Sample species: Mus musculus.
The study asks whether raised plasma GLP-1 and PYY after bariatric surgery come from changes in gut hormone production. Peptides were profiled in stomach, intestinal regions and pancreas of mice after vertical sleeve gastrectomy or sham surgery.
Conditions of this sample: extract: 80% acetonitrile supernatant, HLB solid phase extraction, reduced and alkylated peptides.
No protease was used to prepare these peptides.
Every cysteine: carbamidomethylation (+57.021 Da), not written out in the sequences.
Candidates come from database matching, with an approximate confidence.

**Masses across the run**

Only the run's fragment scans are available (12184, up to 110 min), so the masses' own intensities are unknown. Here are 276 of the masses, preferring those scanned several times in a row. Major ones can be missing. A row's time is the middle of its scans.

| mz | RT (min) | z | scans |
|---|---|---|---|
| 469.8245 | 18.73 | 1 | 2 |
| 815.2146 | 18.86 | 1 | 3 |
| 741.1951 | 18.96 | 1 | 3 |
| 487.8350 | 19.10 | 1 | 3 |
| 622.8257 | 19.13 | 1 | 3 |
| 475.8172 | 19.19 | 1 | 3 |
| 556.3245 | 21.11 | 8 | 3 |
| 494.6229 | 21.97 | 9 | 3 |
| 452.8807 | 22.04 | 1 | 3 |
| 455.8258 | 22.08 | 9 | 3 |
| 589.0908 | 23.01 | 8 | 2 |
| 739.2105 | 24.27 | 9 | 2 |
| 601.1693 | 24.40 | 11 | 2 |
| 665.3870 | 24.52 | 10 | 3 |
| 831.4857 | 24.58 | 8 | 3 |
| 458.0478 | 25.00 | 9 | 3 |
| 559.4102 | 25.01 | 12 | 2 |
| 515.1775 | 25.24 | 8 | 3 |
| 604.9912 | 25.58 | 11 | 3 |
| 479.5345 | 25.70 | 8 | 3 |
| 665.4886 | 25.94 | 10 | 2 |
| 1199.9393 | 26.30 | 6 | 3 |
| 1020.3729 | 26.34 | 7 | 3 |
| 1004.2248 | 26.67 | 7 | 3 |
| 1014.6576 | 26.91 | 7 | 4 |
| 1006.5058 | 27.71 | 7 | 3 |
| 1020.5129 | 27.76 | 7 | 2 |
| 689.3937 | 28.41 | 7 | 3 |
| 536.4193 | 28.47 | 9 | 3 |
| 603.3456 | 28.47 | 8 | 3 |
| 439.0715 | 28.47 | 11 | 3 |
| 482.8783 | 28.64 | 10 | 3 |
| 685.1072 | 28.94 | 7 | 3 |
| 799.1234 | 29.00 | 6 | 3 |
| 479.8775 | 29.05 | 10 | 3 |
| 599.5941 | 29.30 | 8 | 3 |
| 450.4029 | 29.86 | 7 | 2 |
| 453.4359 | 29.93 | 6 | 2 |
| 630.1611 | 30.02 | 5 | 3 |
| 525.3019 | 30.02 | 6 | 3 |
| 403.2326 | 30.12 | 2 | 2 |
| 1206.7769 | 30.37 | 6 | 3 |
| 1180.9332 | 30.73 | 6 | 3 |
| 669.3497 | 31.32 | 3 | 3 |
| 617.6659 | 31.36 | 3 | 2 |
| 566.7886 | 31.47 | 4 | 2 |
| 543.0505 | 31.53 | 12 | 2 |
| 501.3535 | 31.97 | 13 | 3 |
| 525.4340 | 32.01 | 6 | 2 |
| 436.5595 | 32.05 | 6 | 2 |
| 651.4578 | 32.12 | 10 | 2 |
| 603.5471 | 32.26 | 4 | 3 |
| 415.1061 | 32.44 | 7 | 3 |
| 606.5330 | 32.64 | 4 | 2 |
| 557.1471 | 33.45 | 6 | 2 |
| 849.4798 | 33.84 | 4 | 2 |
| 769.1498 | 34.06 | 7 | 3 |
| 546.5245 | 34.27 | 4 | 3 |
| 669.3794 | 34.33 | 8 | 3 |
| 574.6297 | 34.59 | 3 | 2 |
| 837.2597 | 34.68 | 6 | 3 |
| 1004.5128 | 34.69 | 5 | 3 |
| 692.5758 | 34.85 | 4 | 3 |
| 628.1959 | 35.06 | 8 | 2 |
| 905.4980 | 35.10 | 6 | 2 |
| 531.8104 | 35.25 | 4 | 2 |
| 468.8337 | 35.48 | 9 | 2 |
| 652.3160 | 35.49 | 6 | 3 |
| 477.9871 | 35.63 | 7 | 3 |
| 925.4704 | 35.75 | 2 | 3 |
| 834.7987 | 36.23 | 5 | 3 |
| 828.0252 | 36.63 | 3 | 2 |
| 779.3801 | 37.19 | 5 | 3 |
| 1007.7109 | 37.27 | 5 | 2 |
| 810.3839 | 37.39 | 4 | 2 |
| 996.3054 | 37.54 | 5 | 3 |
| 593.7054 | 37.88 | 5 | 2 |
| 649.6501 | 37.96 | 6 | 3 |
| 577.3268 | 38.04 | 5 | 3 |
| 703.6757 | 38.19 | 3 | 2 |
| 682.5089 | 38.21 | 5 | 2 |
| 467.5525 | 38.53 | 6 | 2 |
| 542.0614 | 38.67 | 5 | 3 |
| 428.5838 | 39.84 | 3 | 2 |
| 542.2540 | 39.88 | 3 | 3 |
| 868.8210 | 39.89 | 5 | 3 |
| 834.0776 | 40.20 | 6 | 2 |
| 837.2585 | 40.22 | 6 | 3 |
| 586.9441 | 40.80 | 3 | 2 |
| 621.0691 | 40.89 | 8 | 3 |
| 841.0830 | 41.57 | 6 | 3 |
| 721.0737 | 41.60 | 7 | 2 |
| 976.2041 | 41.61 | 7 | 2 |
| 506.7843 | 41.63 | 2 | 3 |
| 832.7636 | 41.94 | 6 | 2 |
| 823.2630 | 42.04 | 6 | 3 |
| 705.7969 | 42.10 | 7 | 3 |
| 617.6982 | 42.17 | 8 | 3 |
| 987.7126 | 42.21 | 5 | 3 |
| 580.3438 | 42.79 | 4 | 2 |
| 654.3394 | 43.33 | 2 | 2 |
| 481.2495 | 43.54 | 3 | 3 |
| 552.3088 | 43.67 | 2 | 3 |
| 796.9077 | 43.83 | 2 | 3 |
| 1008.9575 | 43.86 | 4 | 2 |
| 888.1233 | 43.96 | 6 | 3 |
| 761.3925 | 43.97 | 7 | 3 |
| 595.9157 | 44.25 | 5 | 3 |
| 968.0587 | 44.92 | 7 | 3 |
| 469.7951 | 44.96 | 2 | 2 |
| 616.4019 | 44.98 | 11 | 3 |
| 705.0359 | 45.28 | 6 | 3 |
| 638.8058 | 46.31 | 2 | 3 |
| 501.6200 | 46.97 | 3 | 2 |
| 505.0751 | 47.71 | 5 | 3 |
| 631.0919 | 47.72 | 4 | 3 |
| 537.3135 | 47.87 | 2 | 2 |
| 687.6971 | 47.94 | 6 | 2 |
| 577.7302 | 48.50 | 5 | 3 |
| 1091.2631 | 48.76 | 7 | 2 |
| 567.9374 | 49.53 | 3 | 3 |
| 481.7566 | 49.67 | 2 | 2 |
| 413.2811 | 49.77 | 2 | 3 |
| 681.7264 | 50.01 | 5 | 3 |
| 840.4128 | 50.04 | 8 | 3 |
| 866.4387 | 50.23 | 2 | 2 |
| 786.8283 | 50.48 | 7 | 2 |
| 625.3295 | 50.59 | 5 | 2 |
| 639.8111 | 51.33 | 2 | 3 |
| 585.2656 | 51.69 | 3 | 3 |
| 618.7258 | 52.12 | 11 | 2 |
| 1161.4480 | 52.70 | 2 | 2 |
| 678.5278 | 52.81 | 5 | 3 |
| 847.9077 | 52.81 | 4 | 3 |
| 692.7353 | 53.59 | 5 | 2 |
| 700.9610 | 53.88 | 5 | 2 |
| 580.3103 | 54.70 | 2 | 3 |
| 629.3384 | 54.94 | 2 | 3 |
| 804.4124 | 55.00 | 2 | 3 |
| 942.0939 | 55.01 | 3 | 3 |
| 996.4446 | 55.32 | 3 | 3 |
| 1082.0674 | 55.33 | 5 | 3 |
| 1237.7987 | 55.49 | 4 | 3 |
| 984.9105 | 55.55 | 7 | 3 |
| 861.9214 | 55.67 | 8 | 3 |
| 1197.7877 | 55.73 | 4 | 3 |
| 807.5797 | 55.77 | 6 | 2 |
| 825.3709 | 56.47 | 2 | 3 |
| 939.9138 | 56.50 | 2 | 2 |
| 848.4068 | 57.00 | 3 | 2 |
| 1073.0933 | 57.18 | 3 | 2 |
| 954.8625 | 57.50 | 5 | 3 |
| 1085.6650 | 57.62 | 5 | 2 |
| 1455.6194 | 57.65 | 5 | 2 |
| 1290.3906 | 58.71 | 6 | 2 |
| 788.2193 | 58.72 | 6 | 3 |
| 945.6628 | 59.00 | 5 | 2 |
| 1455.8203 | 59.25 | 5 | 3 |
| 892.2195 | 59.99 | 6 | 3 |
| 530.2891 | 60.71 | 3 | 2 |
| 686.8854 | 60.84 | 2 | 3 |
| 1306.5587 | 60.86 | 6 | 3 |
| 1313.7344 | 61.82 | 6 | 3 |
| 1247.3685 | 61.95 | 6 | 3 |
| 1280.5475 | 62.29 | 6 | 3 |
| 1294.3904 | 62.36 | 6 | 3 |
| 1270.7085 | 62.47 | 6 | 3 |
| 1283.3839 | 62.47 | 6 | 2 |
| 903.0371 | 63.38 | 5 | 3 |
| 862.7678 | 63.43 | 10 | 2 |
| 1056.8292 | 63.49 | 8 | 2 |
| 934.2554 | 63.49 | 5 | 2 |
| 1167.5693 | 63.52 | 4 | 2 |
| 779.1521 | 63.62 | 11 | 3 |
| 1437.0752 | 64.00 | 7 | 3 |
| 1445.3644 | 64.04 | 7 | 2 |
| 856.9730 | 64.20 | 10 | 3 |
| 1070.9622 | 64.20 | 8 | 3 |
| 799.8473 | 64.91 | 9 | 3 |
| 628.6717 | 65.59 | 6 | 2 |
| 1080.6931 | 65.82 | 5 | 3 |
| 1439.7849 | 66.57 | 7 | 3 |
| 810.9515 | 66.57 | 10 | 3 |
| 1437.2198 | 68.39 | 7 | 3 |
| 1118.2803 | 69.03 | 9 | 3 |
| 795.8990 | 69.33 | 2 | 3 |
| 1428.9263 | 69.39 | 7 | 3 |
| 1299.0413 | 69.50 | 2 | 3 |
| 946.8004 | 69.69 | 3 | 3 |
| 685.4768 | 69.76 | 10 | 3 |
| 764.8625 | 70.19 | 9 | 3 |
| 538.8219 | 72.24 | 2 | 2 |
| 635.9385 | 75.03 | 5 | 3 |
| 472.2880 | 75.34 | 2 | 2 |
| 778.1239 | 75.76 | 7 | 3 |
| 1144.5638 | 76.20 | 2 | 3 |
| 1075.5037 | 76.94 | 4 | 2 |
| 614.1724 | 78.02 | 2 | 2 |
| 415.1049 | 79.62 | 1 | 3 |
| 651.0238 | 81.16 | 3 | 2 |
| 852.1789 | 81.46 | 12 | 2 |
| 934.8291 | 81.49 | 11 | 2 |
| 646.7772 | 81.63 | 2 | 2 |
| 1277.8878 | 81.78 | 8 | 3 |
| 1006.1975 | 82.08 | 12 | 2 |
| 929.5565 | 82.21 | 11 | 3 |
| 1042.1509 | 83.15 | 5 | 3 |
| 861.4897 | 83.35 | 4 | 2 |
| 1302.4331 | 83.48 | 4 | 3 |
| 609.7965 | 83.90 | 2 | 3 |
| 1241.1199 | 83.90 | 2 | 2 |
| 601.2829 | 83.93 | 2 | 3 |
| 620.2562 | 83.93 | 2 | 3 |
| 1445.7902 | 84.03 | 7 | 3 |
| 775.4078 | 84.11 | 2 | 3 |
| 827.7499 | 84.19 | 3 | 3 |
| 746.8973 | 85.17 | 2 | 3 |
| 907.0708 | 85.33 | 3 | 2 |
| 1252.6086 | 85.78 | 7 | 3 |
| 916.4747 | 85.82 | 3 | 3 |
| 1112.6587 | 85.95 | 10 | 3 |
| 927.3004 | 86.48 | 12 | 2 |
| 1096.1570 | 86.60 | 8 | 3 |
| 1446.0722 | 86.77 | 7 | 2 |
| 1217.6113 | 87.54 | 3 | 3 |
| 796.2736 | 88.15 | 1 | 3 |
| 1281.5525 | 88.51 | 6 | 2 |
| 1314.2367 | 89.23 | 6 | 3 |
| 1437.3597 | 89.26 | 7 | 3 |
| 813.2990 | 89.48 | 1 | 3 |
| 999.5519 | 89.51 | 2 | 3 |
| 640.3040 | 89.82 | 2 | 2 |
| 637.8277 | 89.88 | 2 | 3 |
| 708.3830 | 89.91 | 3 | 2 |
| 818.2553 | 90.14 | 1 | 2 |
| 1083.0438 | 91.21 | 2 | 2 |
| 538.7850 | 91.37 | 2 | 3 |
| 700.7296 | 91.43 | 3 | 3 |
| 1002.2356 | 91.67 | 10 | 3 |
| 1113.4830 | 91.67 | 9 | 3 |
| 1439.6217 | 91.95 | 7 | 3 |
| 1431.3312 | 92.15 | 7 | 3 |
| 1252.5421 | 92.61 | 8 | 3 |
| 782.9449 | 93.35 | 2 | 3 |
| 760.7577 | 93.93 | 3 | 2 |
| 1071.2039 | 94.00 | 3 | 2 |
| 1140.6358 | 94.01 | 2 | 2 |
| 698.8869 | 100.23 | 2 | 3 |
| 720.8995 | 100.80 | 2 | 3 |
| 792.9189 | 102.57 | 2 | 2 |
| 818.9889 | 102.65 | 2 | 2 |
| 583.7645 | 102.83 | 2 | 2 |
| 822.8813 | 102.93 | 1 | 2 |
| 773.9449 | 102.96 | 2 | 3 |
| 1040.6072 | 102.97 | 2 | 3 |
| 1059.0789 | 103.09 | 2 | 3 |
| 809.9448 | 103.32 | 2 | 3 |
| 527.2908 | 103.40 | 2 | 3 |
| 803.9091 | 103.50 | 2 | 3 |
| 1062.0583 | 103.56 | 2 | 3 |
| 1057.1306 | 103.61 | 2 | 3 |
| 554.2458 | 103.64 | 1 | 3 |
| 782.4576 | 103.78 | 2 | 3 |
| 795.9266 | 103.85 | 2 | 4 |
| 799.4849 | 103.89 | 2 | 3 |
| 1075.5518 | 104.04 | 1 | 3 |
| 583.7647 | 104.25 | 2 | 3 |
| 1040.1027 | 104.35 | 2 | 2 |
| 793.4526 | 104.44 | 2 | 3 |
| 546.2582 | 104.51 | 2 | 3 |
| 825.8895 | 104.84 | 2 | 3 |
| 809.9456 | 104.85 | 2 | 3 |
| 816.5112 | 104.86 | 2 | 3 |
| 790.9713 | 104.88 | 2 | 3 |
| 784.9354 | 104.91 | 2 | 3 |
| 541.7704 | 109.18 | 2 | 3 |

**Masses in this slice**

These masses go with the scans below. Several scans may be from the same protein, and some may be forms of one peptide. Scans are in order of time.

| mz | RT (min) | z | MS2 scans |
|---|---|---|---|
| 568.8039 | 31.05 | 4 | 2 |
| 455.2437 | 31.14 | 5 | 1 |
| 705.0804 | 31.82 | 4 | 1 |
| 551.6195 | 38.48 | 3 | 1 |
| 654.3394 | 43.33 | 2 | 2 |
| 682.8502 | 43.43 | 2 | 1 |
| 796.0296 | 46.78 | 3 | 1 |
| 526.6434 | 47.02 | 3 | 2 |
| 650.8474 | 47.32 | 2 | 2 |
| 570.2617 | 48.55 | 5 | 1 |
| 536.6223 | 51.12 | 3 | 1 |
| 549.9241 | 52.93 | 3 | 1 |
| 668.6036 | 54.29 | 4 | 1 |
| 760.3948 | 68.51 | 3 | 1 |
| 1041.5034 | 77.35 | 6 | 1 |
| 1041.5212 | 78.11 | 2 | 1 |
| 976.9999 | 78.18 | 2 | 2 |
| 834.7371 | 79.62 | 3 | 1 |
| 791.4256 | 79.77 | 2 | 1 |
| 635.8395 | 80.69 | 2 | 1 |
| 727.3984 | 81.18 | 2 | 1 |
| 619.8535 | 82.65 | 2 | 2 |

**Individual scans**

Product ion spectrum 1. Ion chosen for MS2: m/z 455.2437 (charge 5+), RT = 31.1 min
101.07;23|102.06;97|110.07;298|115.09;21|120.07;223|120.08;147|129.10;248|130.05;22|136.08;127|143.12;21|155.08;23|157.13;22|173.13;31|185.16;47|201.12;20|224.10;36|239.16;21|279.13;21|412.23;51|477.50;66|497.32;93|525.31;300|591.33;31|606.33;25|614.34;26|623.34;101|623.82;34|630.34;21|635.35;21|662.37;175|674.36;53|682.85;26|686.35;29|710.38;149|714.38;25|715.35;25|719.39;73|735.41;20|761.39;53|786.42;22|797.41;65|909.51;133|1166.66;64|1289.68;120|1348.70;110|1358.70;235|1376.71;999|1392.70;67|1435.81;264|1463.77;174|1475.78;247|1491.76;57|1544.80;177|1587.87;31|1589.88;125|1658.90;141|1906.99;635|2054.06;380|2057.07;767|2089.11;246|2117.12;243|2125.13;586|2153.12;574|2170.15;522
Ion assignments: {"102.06": "y1-H2O", "110.07": "Imm-H", "120.07": "y1", "120.08": "Imm-F", "201.12": "y2-H2O", "412.23": "b4", "497.32": "a5", "525.31": "b5", "606.33": "y5-NH3", "623.34": "y5", "662.37": "b6", "710.38": "y6", "719.39": "b7", "797.41": "y7", "1289.68": "b14", "1358.70": "b15-H2O", "1376.71": "b15", "1475.78": "b16", "1544.80": "b17-H2O", "1906.99": "b20", "2054.06": "b21", "2125.13": "a22", "2153.12": "b22"}
Call: RAPSIHGGSGGRGVSVSSTRFVT
Chance of being right: 0.99
Not ruled out: none found
Protein: Keratin, type I cytoskeletal 19 (Krt19, P19001) (or a close relative)

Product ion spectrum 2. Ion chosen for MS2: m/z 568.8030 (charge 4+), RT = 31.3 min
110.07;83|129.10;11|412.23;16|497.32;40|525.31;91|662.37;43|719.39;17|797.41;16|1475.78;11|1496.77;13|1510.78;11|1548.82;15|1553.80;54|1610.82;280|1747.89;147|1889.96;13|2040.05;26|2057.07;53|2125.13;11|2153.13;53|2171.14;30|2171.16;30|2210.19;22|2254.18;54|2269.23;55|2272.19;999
The same neutral mass as scan 1, in a different charge state and at about the same time. Recurring here: that scan's b4, b5, b6, b7, b16, b22 and y7.
Ion assignments: {"110.07": "Imm-H", "412.23": "b4", "497.32": "a5", "525.31": "b5", "662.37": "b6", "719.39": "b7", "797.41": "y7", "1475.78": "b16", "1496.77": "y15", "1553.80": "y16", "1610.82": "y17", "1747.89": "y18", "1889.96": "b20-NH3", "2125.13": "a22", "2153.13": "b22", "2272.19": "prec"}
Call: RAPSIHGGSGGRGVSVSSTRFVT
Chance of being right: 0.90
Not ruled out: none found
Protein: Keratin, type I cytoskeletal 19 (Krt19, P19001) (or a close relative)

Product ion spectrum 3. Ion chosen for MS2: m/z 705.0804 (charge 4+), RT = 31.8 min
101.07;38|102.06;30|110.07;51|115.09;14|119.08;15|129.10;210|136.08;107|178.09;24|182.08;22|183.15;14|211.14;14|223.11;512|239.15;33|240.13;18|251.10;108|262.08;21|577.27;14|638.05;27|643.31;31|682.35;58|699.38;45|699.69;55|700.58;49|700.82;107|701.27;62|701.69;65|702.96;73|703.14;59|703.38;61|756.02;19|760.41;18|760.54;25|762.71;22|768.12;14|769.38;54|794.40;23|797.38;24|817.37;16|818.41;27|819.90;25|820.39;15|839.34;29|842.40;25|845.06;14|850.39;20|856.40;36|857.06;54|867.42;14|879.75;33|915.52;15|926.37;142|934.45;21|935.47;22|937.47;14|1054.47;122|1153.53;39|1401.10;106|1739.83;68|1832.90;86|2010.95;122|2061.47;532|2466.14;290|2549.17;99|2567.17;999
Ion assignments: {"102.06": "Imm-E", "110.07": "Imm-H", "136.08": "Imm-Y", "183.15": "internal PI-CO", "211.14": "internal PI", "223.11": "a2", "251.10": "b2", "262.08": "internal TC", "577.27": "y9++", "682.35": "y11++", "700.58": "prec-H2O++++", "700.82": "prec-NH3++++", "769.38": "y20+++", "819.90": "y14++", "839.34": "y6", "856.40": "y22+++", "926.37": "y7", "937.47": "b17-H2O++", "1054.47": "y8", "1153.53": "y9", "1739.83": "y15", "2466.14": "y21", "2549.17": "y22-H2O", "2567.17": "y22"}
Call: SYTCEATHKTSTSPIVKSFNRNEC
Chance of being right: 0.90
Not ruled out: none found
Protein: LOC100046793 protein (LOC100046793, A0A5E3)

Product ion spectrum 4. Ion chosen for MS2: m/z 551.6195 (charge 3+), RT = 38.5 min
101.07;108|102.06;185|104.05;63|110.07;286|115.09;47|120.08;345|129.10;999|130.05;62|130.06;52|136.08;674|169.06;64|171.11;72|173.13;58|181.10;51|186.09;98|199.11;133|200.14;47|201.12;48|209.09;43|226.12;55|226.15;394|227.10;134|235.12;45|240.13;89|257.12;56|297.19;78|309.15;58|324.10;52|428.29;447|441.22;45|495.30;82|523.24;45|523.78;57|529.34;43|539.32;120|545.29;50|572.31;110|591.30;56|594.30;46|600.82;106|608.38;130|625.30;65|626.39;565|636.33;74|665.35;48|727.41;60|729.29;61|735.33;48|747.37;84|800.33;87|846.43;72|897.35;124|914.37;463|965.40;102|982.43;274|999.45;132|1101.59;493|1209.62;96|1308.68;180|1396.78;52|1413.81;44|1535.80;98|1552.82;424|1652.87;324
Ion assignments: {"101.07": "Imm-Q", "102.06": "Imm-E", "110.07": "Imm-H", "136.08": "Imm-Y", "169.06": "b2-NH3", "186.09": "b2", "297.19": "internal PKA", "428.29": "y4", "523.24": "b5", "529.34": "y5", "608.38": "y6-H2O", "626.39": "y6", "800.33": "b7", "897.35": "b8-NH3", "914.37": "b8"}
Call: GQEAHYNNLPTPKAI
Chance of being right: 0.99
Not ruled out: none found
Protein: Keratin, type I cytoskeletal 19 (Krt19, P19001) (or a close relative)

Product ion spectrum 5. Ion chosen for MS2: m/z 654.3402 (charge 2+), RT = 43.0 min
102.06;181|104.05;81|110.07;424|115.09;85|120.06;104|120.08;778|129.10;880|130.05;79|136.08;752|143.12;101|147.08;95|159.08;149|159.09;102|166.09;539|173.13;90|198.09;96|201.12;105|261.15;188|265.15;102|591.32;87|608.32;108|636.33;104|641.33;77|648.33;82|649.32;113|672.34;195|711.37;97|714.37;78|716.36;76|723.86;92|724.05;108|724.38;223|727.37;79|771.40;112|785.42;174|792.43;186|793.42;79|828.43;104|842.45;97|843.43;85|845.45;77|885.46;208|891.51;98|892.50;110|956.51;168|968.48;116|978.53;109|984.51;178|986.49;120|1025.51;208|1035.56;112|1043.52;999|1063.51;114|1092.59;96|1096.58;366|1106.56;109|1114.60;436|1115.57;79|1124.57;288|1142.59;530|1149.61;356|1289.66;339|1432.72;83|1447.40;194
Ion assignments: {"120.08": "Imm-F", "159.08": "b2", "166.09": "y1", "198.09": "b3-H2O", "265.15": "y2", "636.33": "y7", "672.34": "b8", "785.42": "b9", "792.43": "y8", "842.45": "b10", "891.51": "y9", "968.48": "b12-H2O", "978.53": "y10", "986.49": "b12", "1025.51": "b13-H2O", "1035.56": "y11", "1043.52": "b13", "1092.59": "y12", "1114.60": "a14", "1124.57": "b14-H2O", "1142.59": "b14", "1149.61": "y13"}
Call: GTGGGSVRIGSGGVF
Chance of being right: 0.99
Not ruled out: none found
Protein: Keratin, type I cytoskeletal 19 (Krt19, P19001) (or a close relative)

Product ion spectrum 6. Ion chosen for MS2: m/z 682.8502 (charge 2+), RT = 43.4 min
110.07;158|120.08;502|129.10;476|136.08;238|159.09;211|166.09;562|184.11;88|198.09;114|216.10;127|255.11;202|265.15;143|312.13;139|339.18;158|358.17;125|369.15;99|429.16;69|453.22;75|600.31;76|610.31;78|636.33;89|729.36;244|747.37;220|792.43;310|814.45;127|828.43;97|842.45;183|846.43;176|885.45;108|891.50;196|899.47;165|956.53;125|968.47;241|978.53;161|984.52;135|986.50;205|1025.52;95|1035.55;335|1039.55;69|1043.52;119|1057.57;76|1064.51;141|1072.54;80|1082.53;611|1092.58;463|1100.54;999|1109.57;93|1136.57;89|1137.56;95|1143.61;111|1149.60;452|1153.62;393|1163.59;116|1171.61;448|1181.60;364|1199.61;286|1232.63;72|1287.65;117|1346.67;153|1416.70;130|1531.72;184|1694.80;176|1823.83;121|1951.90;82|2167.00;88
Relative to scan 5, this peptide measures about 57.02 Da heavier. Shared peaks include that scan's y2, y7, y8, y9, y10, y11, y12 and y13. Moved by the same mass: that scan's b2 to 216.10 (b3 here), b8 to 729.36 (b9 here), b9 to 842.45 (b10 here), b10 to 899.47 (b11 here), b12 to 1043.52 (b13 here).
Ion assignments: {"120.08": "Imm-F", "166.09": "y1", "198.09": "b3-H2O", "216.10": "b3", "255.11": "b4-H2O", "265.15": "y2", "312.13": "b5-H2O", "369.15": "b6-H2O", "600.31": "b15++", "636.33": "y7", "729.36": "b9", "792.43": "y8", "814.45": "a10", "842.45": "b10", "891.50": "y9", "899.47": "b11", "978.53": "y10", "986.50": "b12", "1025.52": "b13-H2O", "1035.55": "y11", "1043.52": "b13", "1072.54": "a14", "1082.53": "b14-H2O", "1092.58": "y12", "1100.54": "b14", "1149.60": "y13", "1171.61": "a15", "1181.60": "b15-H2O", "1199.61": "b15", "1232.63": "y14-H2O"}
Call: GGTGGGSVRIGSGGVF
Chance of being right: 0.99
Not ruled out: none found
Protein: Keratin, type I cytoskeletal 19 (Krt19, P19001) (or a close relative)
Probable co-eluting peptide: QMWISKQEYDESGPSIVHRKCF (4+), giving y4 610.31, y5 747.37, y6 846.43, y9 1143.61, y12 1416.70, y13 1531.72, y14 1694.80, y15 1823.83, y16 1951.90

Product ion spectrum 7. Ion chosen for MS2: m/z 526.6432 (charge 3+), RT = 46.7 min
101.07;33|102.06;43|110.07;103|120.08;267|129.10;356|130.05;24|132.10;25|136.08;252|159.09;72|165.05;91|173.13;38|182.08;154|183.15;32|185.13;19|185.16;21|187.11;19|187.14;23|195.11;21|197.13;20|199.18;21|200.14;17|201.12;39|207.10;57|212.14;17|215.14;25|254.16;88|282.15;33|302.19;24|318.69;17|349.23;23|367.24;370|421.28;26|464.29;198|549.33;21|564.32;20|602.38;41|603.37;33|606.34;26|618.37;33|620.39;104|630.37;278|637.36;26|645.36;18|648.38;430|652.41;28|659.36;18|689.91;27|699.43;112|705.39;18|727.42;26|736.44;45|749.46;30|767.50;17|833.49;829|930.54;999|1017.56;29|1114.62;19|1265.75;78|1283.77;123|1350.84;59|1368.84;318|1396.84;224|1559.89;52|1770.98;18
Ion assignments: {"136.08": "Imm-Y", "173.13": "internal SL-CO", "182.08": "y1", "187.11": "internal VS", "195.11": "internal PP", "197.13": "internal PV", "201.12": "internal SL", "254.16": "b2", "282.15": "internal PPS", "349.23": "b3-H2O", "367.24": "b3", "464.29": "b4", "549.33": "b10++", "606.34": "y11++", "620.39": "a6", "630.37": "b6-H2O", "648.38": "b6", "652.41": "internal PVRVSL", "689.91": "b13-H2O++", "727.42": "b7-H2O", "736.44": "y6", "833.49": "y7", "930.54": "y8", "1017.56": "y9", "1114.62": "y10", "1265.75": "b12-H2O", "1283.77": "b12", "1368.84": "a13", "1396.84": "b13"}
Call: RPLPPSPPVRVSLY
Chance of being right: 0.99
Not ruled out: none found
Protein: Gamma-interferon-inducible lysosomal thiol reductase (Ifi30, Q9ESY9)

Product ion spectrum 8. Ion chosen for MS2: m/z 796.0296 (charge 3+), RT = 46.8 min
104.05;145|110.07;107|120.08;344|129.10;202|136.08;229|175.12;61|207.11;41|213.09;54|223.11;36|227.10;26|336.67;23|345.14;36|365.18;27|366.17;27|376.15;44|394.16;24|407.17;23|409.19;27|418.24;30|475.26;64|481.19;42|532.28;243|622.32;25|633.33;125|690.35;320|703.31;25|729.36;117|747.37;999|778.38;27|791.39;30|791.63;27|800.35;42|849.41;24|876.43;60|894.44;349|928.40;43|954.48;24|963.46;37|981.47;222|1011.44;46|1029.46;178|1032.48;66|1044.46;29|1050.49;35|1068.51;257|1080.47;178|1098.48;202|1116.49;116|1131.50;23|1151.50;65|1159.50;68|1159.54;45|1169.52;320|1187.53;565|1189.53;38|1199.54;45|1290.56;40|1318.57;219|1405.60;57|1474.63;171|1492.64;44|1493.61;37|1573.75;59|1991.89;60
Ion assignments: {"104.05": "Imm-M", "120.08": "Imm-F", "136.08": "Imm-Y", "175.12": "y1", "213.09": "b2-H2O", "336.67": "y8-H2O++", "365.18": "y9-H2O++", "366.17": "a3", "376.15": "b3-H2O", "394.16": "b3", "418.24": "y4", "475.26": "y5", "481.19": "b4", "532.28": "y6", "633.33": "y7", "690.35": "y8", "703.31": "b12++", "729.36": "y9-H2O", "747.37": "y9", "800.35": "b6", "876.43": "y10-H2O", "894.44": "y10", "963.46": "y11-H2O", "981.47": "y11", "1011.44": "b8-H2O", "1029.46": "b8", "1050.49": "y12-H2O", "1068.51": "y12", "1098.48": "b9-H2O", "1116.49": "b9", "1159.54": "a10", "1169.52": "b10-H2O", "1187.53": "b10", "1199.54": "y13", "1318.57": "b11", "1405.60": "b12", "1474.63": "b13-H2O", "1492.64": "b13"}
Call: [+42.0106]-TSYSYRQTSAMSSFGGTGGGSVR
Chance of being right: 0.99
Not ruled out: none found
Protein: Keratin, type I cytoskeletal 19 (Krt19, P19001) (or a close relative)

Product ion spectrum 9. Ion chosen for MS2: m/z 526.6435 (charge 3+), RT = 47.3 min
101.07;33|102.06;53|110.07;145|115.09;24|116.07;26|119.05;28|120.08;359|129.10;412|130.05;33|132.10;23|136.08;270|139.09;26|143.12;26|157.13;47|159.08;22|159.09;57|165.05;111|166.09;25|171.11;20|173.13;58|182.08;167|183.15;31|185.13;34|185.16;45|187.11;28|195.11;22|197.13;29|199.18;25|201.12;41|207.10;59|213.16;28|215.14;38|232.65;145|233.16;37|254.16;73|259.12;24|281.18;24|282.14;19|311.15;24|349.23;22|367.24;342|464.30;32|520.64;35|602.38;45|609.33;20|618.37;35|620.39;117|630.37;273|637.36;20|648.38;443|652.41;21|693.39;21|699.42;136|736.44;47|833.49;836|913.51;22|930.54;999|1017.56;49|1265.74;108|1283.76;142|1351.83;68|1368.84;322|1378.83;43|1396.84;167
The same precursor as scan 7. The peaks in common include scan 7's b4, b6, b12, b13, y1, y6, y7 and y8.
Ion assignments: {"136.08": "Imm-Y", "173.13": "internal SL-CO", "182.08": "y1", "187.11": "internal VS", "195.11": "internal PP", "197.13": "internal PV", "201.12": "internal SL", "232.65": "b4++", "254.16": "b2", "281.18": "b5++", "282.14": "internal PPS", "349.23": "b3-H2O", "367.24": "b3", "464.30": "b4", "520.64": "prec-H2O+++", "620.39": "a6", "630.37": "b6-H2O", "648.38": "b6", "652.41": "internal PVRVSL", "736.44": "y6", "833.49": "y7", "913.51": "y8-NH3", "930.54": "y8", "1265.74": "b12-H2O", "1283.76": "b12", "1368.84": "a13", "1378.83": "b13-H2O", "1396.84": "b13"}
Call: RPLPPSPPVRVSLY
Chance of being right: 0.99
Not ruled out: none found
Protein: Gamma-interferon-inducible lysosomal thiol reductase (Ifi30, Q9ESY9)

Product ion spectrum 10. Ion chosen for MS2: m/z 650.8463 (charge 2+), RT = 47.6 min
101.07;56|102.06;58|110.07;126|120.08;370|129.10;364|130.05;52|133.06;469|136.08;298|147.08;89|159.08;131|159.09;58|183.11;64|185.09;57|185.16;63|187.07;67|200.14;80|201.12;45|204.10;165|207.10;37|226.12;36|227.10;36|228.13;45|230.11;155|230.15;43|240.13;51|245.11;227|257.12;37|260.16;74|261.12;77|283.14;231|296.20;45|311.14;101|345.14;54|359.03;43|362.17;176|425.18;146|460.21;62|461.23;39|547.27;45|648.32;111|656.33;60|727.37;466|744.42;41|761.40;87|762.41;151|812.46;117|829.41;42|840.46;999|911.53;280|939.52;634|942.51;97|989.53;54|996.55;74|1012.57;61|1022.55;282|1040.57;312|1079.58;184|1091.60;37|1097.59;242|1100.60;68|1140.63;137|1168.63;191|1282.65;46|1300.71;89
Ion assignments: {"102.06": "a1", "130.05": "b1", "133.06": "y1", "159.08": "internal TG", "183.11": "internal VT-H2O", "187.07": "y2-NH3", "201.12": "internal VT", "204.10": "y2", "230.11": "internal TGA", "261.12": "y3", "345.14": "y4-NH3", "362.17": "y4", "460.21": "b4", "461.23": "y5", "656.33": "b6", "727.37": "b7", "744.42": "y8", "812.46": "a8", "840.46": "b8", "911.53": "a9", "939.52": "b9", "1012.57": "a10", "1040.57": "b10", "1079.58": "b11-H2O", "1097.59": "b11", "1140.63": "a12", "1168.63": "b12"}
Call: [+42.0106]-SSSRPVALVTGAN
Chance of being right: 0.99
Not ruled out: none found
Protein: Carbonyl reductase [NADPH] 1 (Cbr1, P48758)

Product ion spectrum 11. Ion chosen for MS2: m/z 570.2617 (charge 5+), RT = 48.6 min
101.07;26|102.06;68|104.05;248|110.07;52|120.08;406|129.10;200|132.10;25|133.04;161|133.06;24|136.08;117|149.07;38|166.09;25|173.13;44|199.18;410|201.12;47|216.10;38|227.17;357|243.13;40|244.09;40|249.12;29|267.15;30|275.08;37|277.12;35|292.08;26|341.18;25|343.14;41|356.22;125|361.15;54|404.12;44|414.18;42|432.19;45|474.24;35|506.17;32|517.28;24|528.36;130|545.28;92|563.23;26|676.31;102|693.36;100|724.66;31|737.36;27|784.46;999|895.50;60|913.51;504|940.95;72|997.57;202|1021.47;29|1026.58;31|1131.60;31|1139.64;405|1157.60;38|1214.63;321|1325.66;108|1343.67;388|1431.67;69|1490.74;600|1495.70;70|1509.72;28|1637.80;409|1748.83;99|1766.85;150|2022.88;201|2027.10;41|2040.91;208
Ion assignments: {"102.06": "Imm-E", "104.05": "Imm-M", "120.08": "Imm-F", "129.10": "y1-H2O", "133.04": "Imm-C(cam)", "173.13": "a2", "201.12": "b2", "216.10": "internal NE-CO", "244.09": "internal NE", "249.12": "internal EF-CO", "275.08": "internal CN", "277.12": "internal EF", "292.08": "internal MC", "341.18": "internal PDK", "343.14": "b3-H2O", "361.15": "b3", "404.12": "internal CNE", "432.19": "internal SCIA", "474.24": "b4", "517.28": "a5", "528.36": "y4", "545.28": "b5", "676.31": "b6", "724.66": "y17+++", "737.36": "y12-NH3++", "940.95": "y15++", "997.57": "y8", "1157.60": "y9", "1214.63": "y10", "1325.66": "y11-H2O", "1343.67": "y11", "1490.74": "y12", "1637.80": "y13", "1748.83": "y14-H2O", "1766.85": "y14", "2022.88": "y16-H2O", "2040.91": "y16"}
Call: LSCIAMMCNEFFEGCPDKEPRKK
Chance of being right: 0.99
Not ruled out: none found
Protein: Protein S100-A4 (S100a4, P07091)

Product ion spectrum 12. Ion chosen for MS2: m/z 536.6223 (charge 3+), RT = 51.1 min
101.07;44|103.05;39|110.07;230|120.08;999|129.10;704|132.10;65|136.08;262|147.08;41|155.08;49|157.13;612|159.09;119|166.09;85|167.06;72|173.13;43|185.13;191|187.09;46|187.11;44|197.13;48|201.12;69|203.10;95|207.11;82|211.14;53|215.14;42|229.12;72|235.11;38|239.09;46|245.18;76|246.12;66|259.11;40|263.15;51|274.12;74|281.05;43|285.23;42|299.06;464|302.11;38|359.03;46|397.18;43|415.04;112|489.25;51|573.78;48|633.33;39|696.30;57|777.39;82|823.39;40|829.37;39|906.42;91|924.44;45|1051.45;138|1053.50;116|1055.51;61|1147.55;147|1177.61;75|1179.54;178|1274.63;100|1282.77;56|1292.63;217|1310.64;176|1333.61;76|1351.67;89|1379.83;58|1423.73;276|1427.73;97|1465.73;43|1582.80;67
Ion assignments: {"132.10": "y1", "136.08": "Imm-Y", "157.13": "a2", "185.13": "b2", "245.18": "y2", "1177.61": "y10-H2O", "1292.63": "y11-H2O", "1310.64": "y11", "1423.73": "y12"}
Call: AILDETKGDYEKIL
Chance of being right: 0.90
Not ruled out: none found
Protein: Annexin A1 (Anxa1, P10107)

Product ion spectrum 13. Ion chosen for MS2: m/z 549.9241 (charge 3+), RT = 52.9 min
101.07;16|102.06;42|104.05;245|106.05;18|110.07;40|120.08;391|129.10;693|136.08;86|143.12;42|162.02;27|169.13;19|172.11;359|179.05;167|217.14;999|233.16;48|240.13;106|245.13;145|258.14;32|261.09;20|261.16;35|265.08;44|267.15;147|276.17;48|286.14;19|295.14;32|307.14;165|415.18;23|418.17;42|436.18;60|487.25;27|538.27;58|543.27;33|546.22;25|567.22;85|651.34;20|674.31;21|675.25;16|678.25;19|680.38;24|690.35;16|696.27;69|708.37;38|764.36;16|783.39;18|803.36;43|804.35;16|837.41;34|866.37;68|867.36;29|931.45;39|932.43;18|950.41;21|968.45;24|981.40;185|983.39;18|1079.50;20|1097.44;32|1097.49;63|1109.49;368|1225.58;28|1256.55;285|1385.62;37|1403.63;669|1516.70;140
Ion assignments: {"102.06": "Imm-E", "104.05": "Imm-M", "120.08": "Imm-F", "179.05": "y1", "217.14": "a2", "233.16": "internal IF-CO", "240.13": "internal EK-H2O", "245.13": "b2", "258.14": "internal EK", "261.09": "internal EM", "261.16": "internal IF", "267.15": "internal FF-CO", "276.17": "internal FK", "286.14": "internal DGL", "295.14": "internal FF", "307.14": "y2", "415.18": "internal DGLE", "418.17": "y3-H2O", "436.18": "y3", "538.27": "internal FFKD", "567.22": "y4", "678.25": "y5-H2O", "696.27": "y5", "866.37": "y7", "981.40": "y8", "1109.49": "y9", "1256.55": "y10", "1385.62": "y11-H2O", "1403.63": "y11", "1516.70": "y12"}
Call: MIFFKDGLEMEKC
Chance of being right: 0.99
Not ruled out: none found
Protein: Translationally-controlled tumor protein (Tpt1, P63028)

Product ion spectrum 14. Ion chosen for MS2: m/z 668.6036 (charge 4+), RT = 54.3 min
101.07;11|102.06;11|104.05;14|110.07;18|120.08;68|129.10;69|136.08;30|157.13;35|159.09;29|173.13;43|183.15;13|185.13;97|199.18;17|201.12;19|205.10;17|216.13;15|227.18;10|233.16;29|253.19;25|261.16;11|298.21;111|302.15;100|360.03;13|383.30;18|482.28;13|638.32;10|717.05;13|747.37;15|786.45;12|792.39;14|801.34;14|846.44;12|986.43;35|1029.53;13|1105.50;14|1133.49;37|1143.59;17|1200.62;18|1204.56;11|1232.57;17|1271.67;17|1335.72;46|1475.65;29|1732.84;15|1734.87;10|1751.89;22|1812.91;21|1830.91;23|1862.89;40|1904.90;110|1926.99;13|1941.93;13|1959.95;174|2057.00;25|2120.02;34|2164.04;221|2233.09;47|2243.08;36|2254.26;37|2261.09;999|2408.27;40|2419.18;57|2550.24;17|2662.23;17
Ion assignments: {"101.07": "Imm-Q", "102.06": "Imm-E", "110.07": "Imm-H", "120.08": "Imm-F", "157.13": "a2", "159.09": "Imm-W", "185.13": "b2", "199.18": "internal LL-CO", "205.10": "y1", "227.18": "internal LL", "298.21": "b3", "302.15": "y2", "786.45": "y6", "1029.53": "y8", "1734.87": "y15-NH3", "1751.89": "y15", "2164.04": "y19", "2243.08": "y20-H2O", "2261.09": "y20"}
Call: LALLPPDAEGPHGQFVQDKKVEPW
Chance of being right: 0.90
Not ruled out: none found
Protein: Carbonyl reductase [NADPH] 1 (Cbr1, P48758)

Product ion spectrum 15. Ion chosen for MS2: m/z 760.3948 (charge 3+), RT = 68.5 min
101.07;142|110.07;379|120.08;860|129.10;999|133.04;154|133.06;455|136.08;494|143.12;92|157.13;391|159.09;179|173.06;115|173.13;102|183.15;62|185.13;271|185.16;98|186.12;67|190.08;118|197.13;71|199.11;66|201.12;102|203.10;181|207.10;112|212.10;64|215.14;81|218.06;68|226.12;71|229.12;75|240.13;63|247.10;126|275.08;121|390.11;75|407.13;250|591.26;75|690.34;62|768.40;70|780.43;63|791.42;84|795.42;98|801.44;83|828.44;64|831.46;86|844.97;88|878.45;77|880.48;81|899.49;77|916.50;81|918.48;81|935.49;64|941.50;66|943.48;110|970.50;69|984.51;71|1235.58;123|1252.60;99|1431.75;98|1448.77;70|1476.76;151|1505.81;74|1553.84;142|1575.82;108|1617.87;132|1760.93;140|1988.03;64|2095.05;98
Relative to scan 12, the neutral mass is about 671.32 Da heavier. Recurring here: that scan's b2. Moved by the same mass: that scan's y2 to 916.50 (y9 here), y12 to 2095.05 (y19 here).
Ion assignments: {"133.04": "Imm-C(cam)", "133.06": "y1", "136.08": "Imm-Y", "157.13": "a2", "173.06": "y2-NH3", "185.13": "b2", "190.08": "y2", "247.10": "y3", "275.08": "internal CGG", "390.11": "y4-NH3", "407.13": "y4", "591.26": "y6", "690.34": "y7", "795.42": "b14++", "828.44": "b8", "844.97": "b15++", "880.48": "b16++", "916.50": "y9", "943.48": "b9", "1235.58": "b11", "1448.77": "a13", "1476.76": "b13", "2095.05": "y19"}
Call: AILDETKGDYEKILVALCGGN
Chance of being right: 0.99
Not ruled out: none found
Protein: Annexin A1 (Anxa1, P10107)

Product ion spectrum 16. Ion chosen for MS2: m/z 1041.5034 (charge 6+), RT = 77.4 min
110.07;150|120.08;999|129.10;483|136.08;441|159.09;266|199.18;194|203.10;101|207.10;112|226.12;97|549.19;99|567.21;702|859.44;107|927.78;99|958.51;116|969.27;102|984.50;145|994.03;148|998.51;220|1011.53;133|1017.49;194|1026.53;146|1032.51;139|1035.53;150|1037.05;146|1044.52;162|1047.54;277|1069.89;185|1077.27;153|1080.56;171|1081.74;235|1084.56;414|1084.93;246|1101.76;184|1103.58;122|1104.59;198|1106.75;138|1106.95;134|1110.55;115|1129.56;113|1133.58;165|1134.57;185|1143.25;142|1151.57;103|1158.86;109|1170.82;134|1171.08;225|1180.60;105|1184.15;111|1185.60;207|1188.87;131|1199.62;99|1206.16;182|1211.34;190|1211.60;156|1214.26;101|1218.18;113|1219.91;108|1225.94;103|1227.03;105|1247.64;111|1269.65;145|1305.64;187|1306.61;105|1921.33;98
Ion assignments: nothing assigned
Call: unassigned

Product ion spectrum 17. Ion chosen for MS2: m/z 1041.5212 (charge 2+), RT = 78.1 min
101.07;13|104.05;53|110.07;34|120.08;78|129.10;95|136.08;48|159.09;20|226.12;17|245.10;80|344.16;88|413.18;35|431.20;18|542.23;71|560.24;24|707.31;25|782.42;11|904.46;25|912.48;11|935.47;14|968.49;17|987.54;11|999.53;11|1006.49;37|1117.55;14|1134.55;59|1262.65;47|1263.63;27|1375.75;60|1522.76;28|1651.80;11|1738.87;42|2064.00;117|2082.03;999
Ion assignments: {"101.07": "Imm-Q", "104.05": "Imm-M", "120.08": "Imm-F", "245.10": "b2", "344.16": "b3", "413.18": "b4-H2O", "431.20": "b4", "542.23": "b5-H2O", "560.24": "b5", "707.31": "b6", "782.42": "b13++", "935.47": "y7", "1006.49": "y8", "1134.55": "y9", "1262.65": "y10", "1375.75": "y11", "1738.87": "y14", "2082.03": "prec"}
Call: [+42.0106]-AMVSEFLKQARFLENQE
Chance of being right: 0.99
Not ruled out: none found
Protein: Annexin A1 (Anxa1, P10107)

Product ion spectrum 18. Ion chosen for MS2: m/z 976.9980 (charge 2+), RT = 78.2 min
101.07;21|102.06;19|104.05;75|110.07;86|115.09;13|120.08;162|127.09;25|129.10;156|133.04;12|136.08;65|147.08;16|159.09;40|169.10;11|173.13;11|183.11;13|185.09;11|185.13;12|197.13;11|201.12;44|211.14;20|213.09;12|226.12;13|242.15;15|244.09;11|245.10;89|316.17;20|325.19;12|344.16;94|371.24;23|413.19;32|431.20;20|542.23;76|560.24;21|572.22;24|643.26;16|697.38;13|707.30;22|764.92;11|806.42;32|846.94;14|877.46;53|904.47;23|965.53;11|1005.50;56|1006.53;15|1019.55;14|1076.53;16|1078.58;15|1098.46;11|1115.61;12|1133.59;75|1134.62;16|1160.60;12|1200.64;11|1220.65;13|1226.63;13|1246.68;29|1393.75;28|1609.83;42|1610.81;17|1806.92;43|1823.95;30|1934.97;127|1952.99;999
Relative to scan 17, the neutral mass is about 129.05 Da lighter. Recurring here: scan 17's b2, b3, b4, b5 and b6. Shifted by that mass: scan 17's y7 to 806.42 (y6 here), y8 to 877.46 (y7 here), y9 to 1005.50 (y8 here), y10 to 1133.59 (y9 here), y11 to 1246.68 (y10 here).
Ion assignments: {"101.07": "Imm-Q", "102.06": "Imm-E", "104.05": "Imm-M", "120.08": "Imm-F", "147.08": "y1", "244.09": "y2-NH3", "245.10": "b2", "316.17": "a3", "344.16": "b3", "413.19": "b4-H2O", "431.20": "b4", "542.23": "b5-H2O", "560.24": "b5", "697.38": "y11++", "707.30": "b6", "806.42": "y6", "846.94": "b14++", "877.46": "y7", "1005.50": "y8", "1076.53": "b9", "1115.61": "y9-H2O", "1133.59": "y9", "1246.68": "y10", "1393.75": "y11", "1609.83": "y13", "1806.92": "b15", "1952.99": "prec"}
Call: [+42.0106]-AMVSEFLKQARFLENQ
Chance of being right: 0.99
Not ruled out: none found
Protein: Annexin A1 (Anxa1, P10107)

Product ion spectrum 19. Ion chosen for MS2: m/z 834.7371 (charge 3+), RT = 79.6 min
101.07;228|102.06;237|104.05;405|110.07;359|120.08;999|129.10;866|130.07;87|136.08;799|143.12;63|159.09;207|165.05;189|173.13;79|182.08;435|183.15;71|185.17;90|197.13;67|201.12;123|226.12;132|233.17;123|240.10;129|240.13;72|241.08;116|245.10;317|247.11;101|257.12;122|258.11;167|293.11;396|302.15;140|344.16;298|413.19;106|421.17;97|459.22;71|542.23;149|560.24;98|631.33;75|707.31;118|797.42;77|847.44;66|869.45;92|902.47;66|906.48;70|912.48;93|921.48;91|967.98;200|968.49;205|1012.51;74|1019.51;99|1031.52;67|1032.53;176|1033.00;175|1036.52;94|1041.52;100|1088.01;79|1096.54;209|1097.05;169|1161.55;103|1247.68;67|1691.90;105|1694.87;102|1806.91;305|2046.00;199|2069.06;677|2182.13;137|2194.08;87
Relative to scan 17, the neutral mass is about 420.16 Da heavier. The peaks in common include that scan's b2, b3, b5 and b6.
Ion assignments: {"101.07": "Imm-Q", "102.06": "Imm-E", "104.05": "Imm-M", "120.08": "Imm-F", "136.08": "Imm-Y", "182.08": "y1", "240.10": "internal QE-H2O", "245.10": "b2", "258.11": "internal QE", "293.11": "y2-H2O", "344.16": "b3", "413.19": "b4-H2O", "421.17": "y3-H2O", "542.23": "b5-H2O", "560.24": "b5", "707.31": "b6", "967.98": "b16++", "1032.53": "b17++", "1036.52": "y16++", "1088.01": "b18-NH3++", "1096.54": "b18++", "1806.91": "b15", "2046.00": "b17-H2O"}
Call: [+42.0106]-AMVSEFLKQARFLENQEQEY
Chance of being right: 0.99
Not ruled out: none found
Protein: Annexin A1 (Anxa1, P10107)

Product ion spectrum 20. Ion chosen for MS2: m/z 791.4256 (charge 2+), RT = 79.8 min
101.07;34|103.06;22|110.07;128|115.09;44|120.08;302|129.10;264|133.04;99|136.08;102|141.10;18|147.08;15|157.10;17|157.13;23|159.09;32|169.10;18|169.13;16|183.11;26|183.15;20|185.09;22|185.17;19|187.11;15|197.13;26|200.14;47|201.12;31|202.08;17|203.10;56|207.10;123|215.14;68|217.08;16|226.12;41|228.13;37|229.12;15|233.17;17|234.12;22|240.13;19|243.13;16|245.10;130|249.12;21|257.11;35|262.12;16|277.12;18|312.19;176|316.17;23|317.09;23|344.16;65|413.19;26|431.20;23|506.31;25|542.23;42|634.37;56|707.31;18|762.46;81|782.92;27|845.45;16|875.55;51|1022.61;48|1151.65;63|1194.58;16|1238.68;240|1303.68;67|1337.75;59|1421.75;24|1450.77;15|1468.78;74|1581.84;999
Relative to scan 18, the neutral mass is about 371.14 Da lighter. Recurring here: that scan's b2, b3, b4 and b6. Moved by the same mass: scan 18's y7 to 506.31 (y4 here), y8 to 634.37 (y5 here), y9 to 762.46 (y6 here), y10 to 875.55 (y7 here), y11 to 1022.61 (y8 here).
Ion assignments: {"101.07": "Imm-Q", "120.08": "Imm-F", "245.10": "b2", "316.17": "a3", "344.16": "b3", "413.19": "b4-H2O", "431.20": "b4", "506.31": "y4", "542.23": "b5-H2O", "634.37": "y5", "707.31": "b6", "762.46": "y6", "782.92": "prec-NH3++", "875.55": "y7", "1022.61": "y8", "1151.65": "y9", "1238.68": "y10", "1303.68": "b11", "1337.75": "y11", "1450.77": "b12", "1468.78": "y12", "1581.84": "prec"}
Call: [+42.0106]-AMVSEFLKQARFL
Chance of being right: 0.99
Not ruled out: none found
Protein: Annexin A1 (Anxa1, P10107)

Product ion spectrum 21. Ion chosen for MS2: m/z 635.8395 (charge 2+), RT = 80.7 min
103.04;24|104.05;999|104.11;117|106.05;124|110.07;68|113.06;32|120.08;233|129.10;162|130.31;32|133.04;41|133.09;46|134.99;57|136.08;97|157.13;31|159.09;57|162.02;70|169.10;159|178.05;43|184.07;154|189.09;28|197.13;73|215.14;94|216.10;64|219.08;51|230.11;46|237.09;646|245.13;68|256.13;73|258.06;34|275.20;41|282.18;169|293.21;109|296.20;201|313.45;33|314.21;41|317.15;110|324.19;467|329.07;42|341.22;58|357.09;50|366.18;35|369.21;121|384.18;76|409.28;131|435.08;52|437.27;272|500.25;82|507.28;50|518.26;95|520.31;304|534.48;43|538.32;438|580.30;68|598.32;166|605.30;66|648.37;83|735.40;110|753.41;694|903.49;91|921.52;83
Ion assignments: {"104.05": "Imm-M", "106.05": "y1", "169.10": "internal PA", "197.13": "a2", "215.14": "internal LT", "216.10": "internal QS", "219.08": "y2-H2O", "230.11": "internal TQ", "237.09": "y2", "245.13": "internal IM", "256.13": "internal SPA", "282.18": "internal PAI", "296.20": "a3", "314.21": "internal VLT", "317.15": "internal TQS", "324.19": "b3", "369.21": "internal SPAI", "384.18": "internal QSPA", "409.28": "a4", "437.27": "b4", "500.25": "y5-H2O", "518.26": "y5", "520.31": "b5-H2O", "538.32": "b5", "605.30": "y6", "648.37": "b6-H2O", "735.40": "b7-H2O", "753.41": "b7", "903.49": "b9-H2O"}
Call: [-17.0265]-QIVLTQSPAIMS
Chance of being right: 0.98
Not ruled out: none found
Protein: LOC100046793 protein (LOC100046793, A0A5E3)

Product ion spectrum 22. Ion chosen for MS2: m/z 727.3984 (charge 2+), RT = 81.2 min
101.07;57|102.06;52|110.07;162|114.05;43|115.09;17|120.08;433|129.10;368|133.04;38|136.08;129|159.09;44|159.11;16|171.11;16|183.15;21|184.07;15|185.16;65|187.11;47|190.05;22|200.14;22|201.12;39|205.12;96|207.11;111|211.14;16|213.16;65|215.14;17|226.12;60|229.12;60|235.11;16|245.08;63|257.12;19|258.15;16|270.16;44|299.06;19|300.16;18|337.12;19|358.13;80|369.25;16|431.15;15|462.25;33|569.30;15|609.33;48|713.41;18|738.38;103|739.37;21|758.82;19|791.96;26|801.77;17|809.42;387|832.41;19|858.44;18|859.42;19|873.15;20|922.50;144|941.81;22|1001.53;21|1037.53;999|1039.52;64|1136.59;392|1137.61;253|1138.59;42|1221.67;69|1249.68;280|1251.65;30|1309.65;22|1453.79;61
Ion assignments: {"102.06": "Imm-E", "114.05": "b1", "183.15": "internal PL-CO", "185.16": "internal VI-CO", "187.11": "y2-H2O", "201.12": "internal LD-CO", "205.12": "y2", "211.14": "internal PL", "213.16": "internal VI", "229.12": "internal LD", "270.16": "b2", "300.16": "internal ALD", "609.33": "b5", "738.38": "b6", "809.42": "b7", "922.50": "b8", "1037.53": "b9", "1136.59": "b10", "1249.68": "b11", "1453.79": "prec"}
Call: [+42.0106]-ARPLEEALDVIVS
Chance of being right: 0.99
Not ruled out: none found
Protein: Protein S100-A4 (S100a4, P07091)

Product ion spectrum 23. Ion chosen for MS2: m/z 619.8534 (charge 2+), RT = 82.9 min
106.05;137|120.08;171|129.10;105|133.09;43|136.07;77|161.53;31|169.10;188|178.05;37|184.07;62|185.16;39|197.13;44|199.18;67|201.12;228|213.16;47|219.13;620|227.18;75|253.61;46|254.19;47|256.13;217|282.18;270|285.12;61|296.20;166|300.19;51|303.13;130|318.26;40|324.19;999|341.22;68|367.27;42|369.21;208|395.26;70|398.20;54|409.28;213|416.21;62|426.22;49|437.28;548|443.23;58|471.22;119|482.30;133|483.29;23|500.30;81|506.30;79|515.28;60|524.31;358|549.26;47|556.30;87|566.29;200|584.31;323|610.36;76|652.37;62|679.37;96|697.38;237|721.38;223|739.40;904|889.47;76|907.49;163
Ion assignments: {"106.05": "y1", "169.10": "internal PA", "185.16": "internal IV-CO", "197.13": "a2", "199.18": "internal IL-CO", "201.12": "y2-H2O", "213.16": "internal IV", "219.13": "y2", "227.18": "internal IL", "256.13": "internal SPA", "282.18": "internal PAI", "285.12": "internal SQS-H2O", "296.20": "a3", "300.19": "internal VLS", "303.13": "internal SQS", "324.19": "b3", "369.21": "internal SPAI", "395.26": "internal PAIL", "409.28": "a4", "416.21": "internal LSQS", "437.28": "b4", "482.30": "y5-H2O", "500.30": "y5", "506.30": "b5-H2O", "524.31": "b5", "652.37": "b6", "697.38": "y7-H2O", "721.38": "b7-H2O", "739.40": "b7", "889.47": "b9-H2O", "907.49": "b9"}
Call: [-17.0265]-QIVLSQSPAILS
Chance of being right: 0.99
Not ruled out: none found
Protein: a variant or close relative of LOC100046793 protein (LOC100046793, A0A5E3)

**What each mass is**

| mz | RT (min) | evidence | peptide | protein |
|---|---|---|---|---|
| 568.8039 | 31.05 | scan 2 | RAPSIHGGSGGRGVSVSSTRFVT | Krt19 (or a close relative) |
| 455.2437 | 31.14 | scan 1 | RAPSIHGGSGGRGVSVSSTRFVT | Krt19 (or a close relative) |
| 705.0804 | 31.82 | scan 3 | SYTCEATHKTSTSPIVKSFNRNEC | LOC100046793 protein (A0A5E3) |
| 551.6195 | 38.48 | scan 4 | GQEAHYNNLPTPKAI | Krt19 (or a close relative) |
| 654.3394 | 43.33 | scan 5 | GTGGGSVRIGSGGVF | Krt19 (or a close relative) |
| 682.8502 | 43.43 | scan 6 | GGTGGGSVRIGSGGVF | Krt19 (or a close relative) |
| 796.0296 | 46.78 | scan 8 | [+42.0106]-TSYSYRQTSAMSSFGGTGGGSVR | Krt19 (or a close relative) |
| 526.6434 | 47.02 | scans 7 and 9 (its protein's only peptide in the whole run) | RPLPPSPPVRVSLY | Ifi30 (rests on one peptide) |
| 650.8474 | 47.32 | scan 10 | [+42.0106]-SSSRPVALVTGAN | Cbr1 |
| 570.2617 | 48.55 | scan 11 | LSCIAMMCNEFFEGCPDKEPRKK | S100a4 |
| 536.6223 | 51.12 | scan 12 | AILDETKGDYEKIL | Anxa1 |
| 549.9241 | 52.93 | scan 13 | MIFFKDGLEMEKC | Tpt1 |
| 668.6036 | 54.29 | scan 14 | LALLPPDAEGPHGQFVQDKKVEPW | Cbr1 |
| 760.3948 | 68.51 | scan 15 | AILDETKGDYEKILVALCGGN | Anxa1 |
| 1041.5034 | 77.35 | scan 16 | not assigned | - |
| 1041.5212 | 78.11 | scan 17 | [+42.0106]-AMVSEFLKQARFLENQE | Anxa1 |
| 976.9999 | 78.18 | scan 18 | [+42.0106]-AMVSEFLKQARFLENQ | Anxa1 |
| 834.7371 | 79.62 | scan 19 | [+42.0106]-AMVSEFLKQARFLENQEQEY | Anxa1 |
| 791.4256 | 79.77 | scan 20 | [+42.0106]-AMVSEFLKQARFL | Anxa1 |
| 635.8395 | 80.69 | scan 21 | [-17.0265]-QIVLTQSPAIMS | LOC100046793 protein (A0A5E3) |
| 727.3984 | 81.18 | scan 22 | [+42.0106]-ARPLEEALDVIVS | S100a4 |
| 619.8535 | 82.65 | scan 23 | [-17.0265]-QIVLSQSPAILS | a variant or close relative of LOC100046793 protein (A0A5E3) |

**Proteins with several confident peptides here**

- Scans 1, 2, 4, 5, 6 and 8: 5 peptides of Keratin, type I cytoskeletal 19 (Krt19, P19001). These scans cover residues 2-54 and 389-403 of its 403 residues.
- Scans 3, 21 and 23: 3 peptides of LOC100046793 protein (LOC100046793, A0A5E3) or of its close relatives.
- Scans 10 and 14: 2 peptides of Carbonyl reductase [NADPH] 1 (Cbr1, P48758). These scans cover residues 2-14 and 254-277 of its 277 residues.
- Scans 11 and 22: 2 peptides of Protein S100-A4 (S100a4, P07091). These scans cover residues 2-14 and 79-101 of its 101 residues.
- Scans 12, 15, 17, 18, 19 and 20: 6 peptides of Annexin A1 (Anxa1, P10107). These scans cover residues 2-21 and 326-346 of its 346 residues.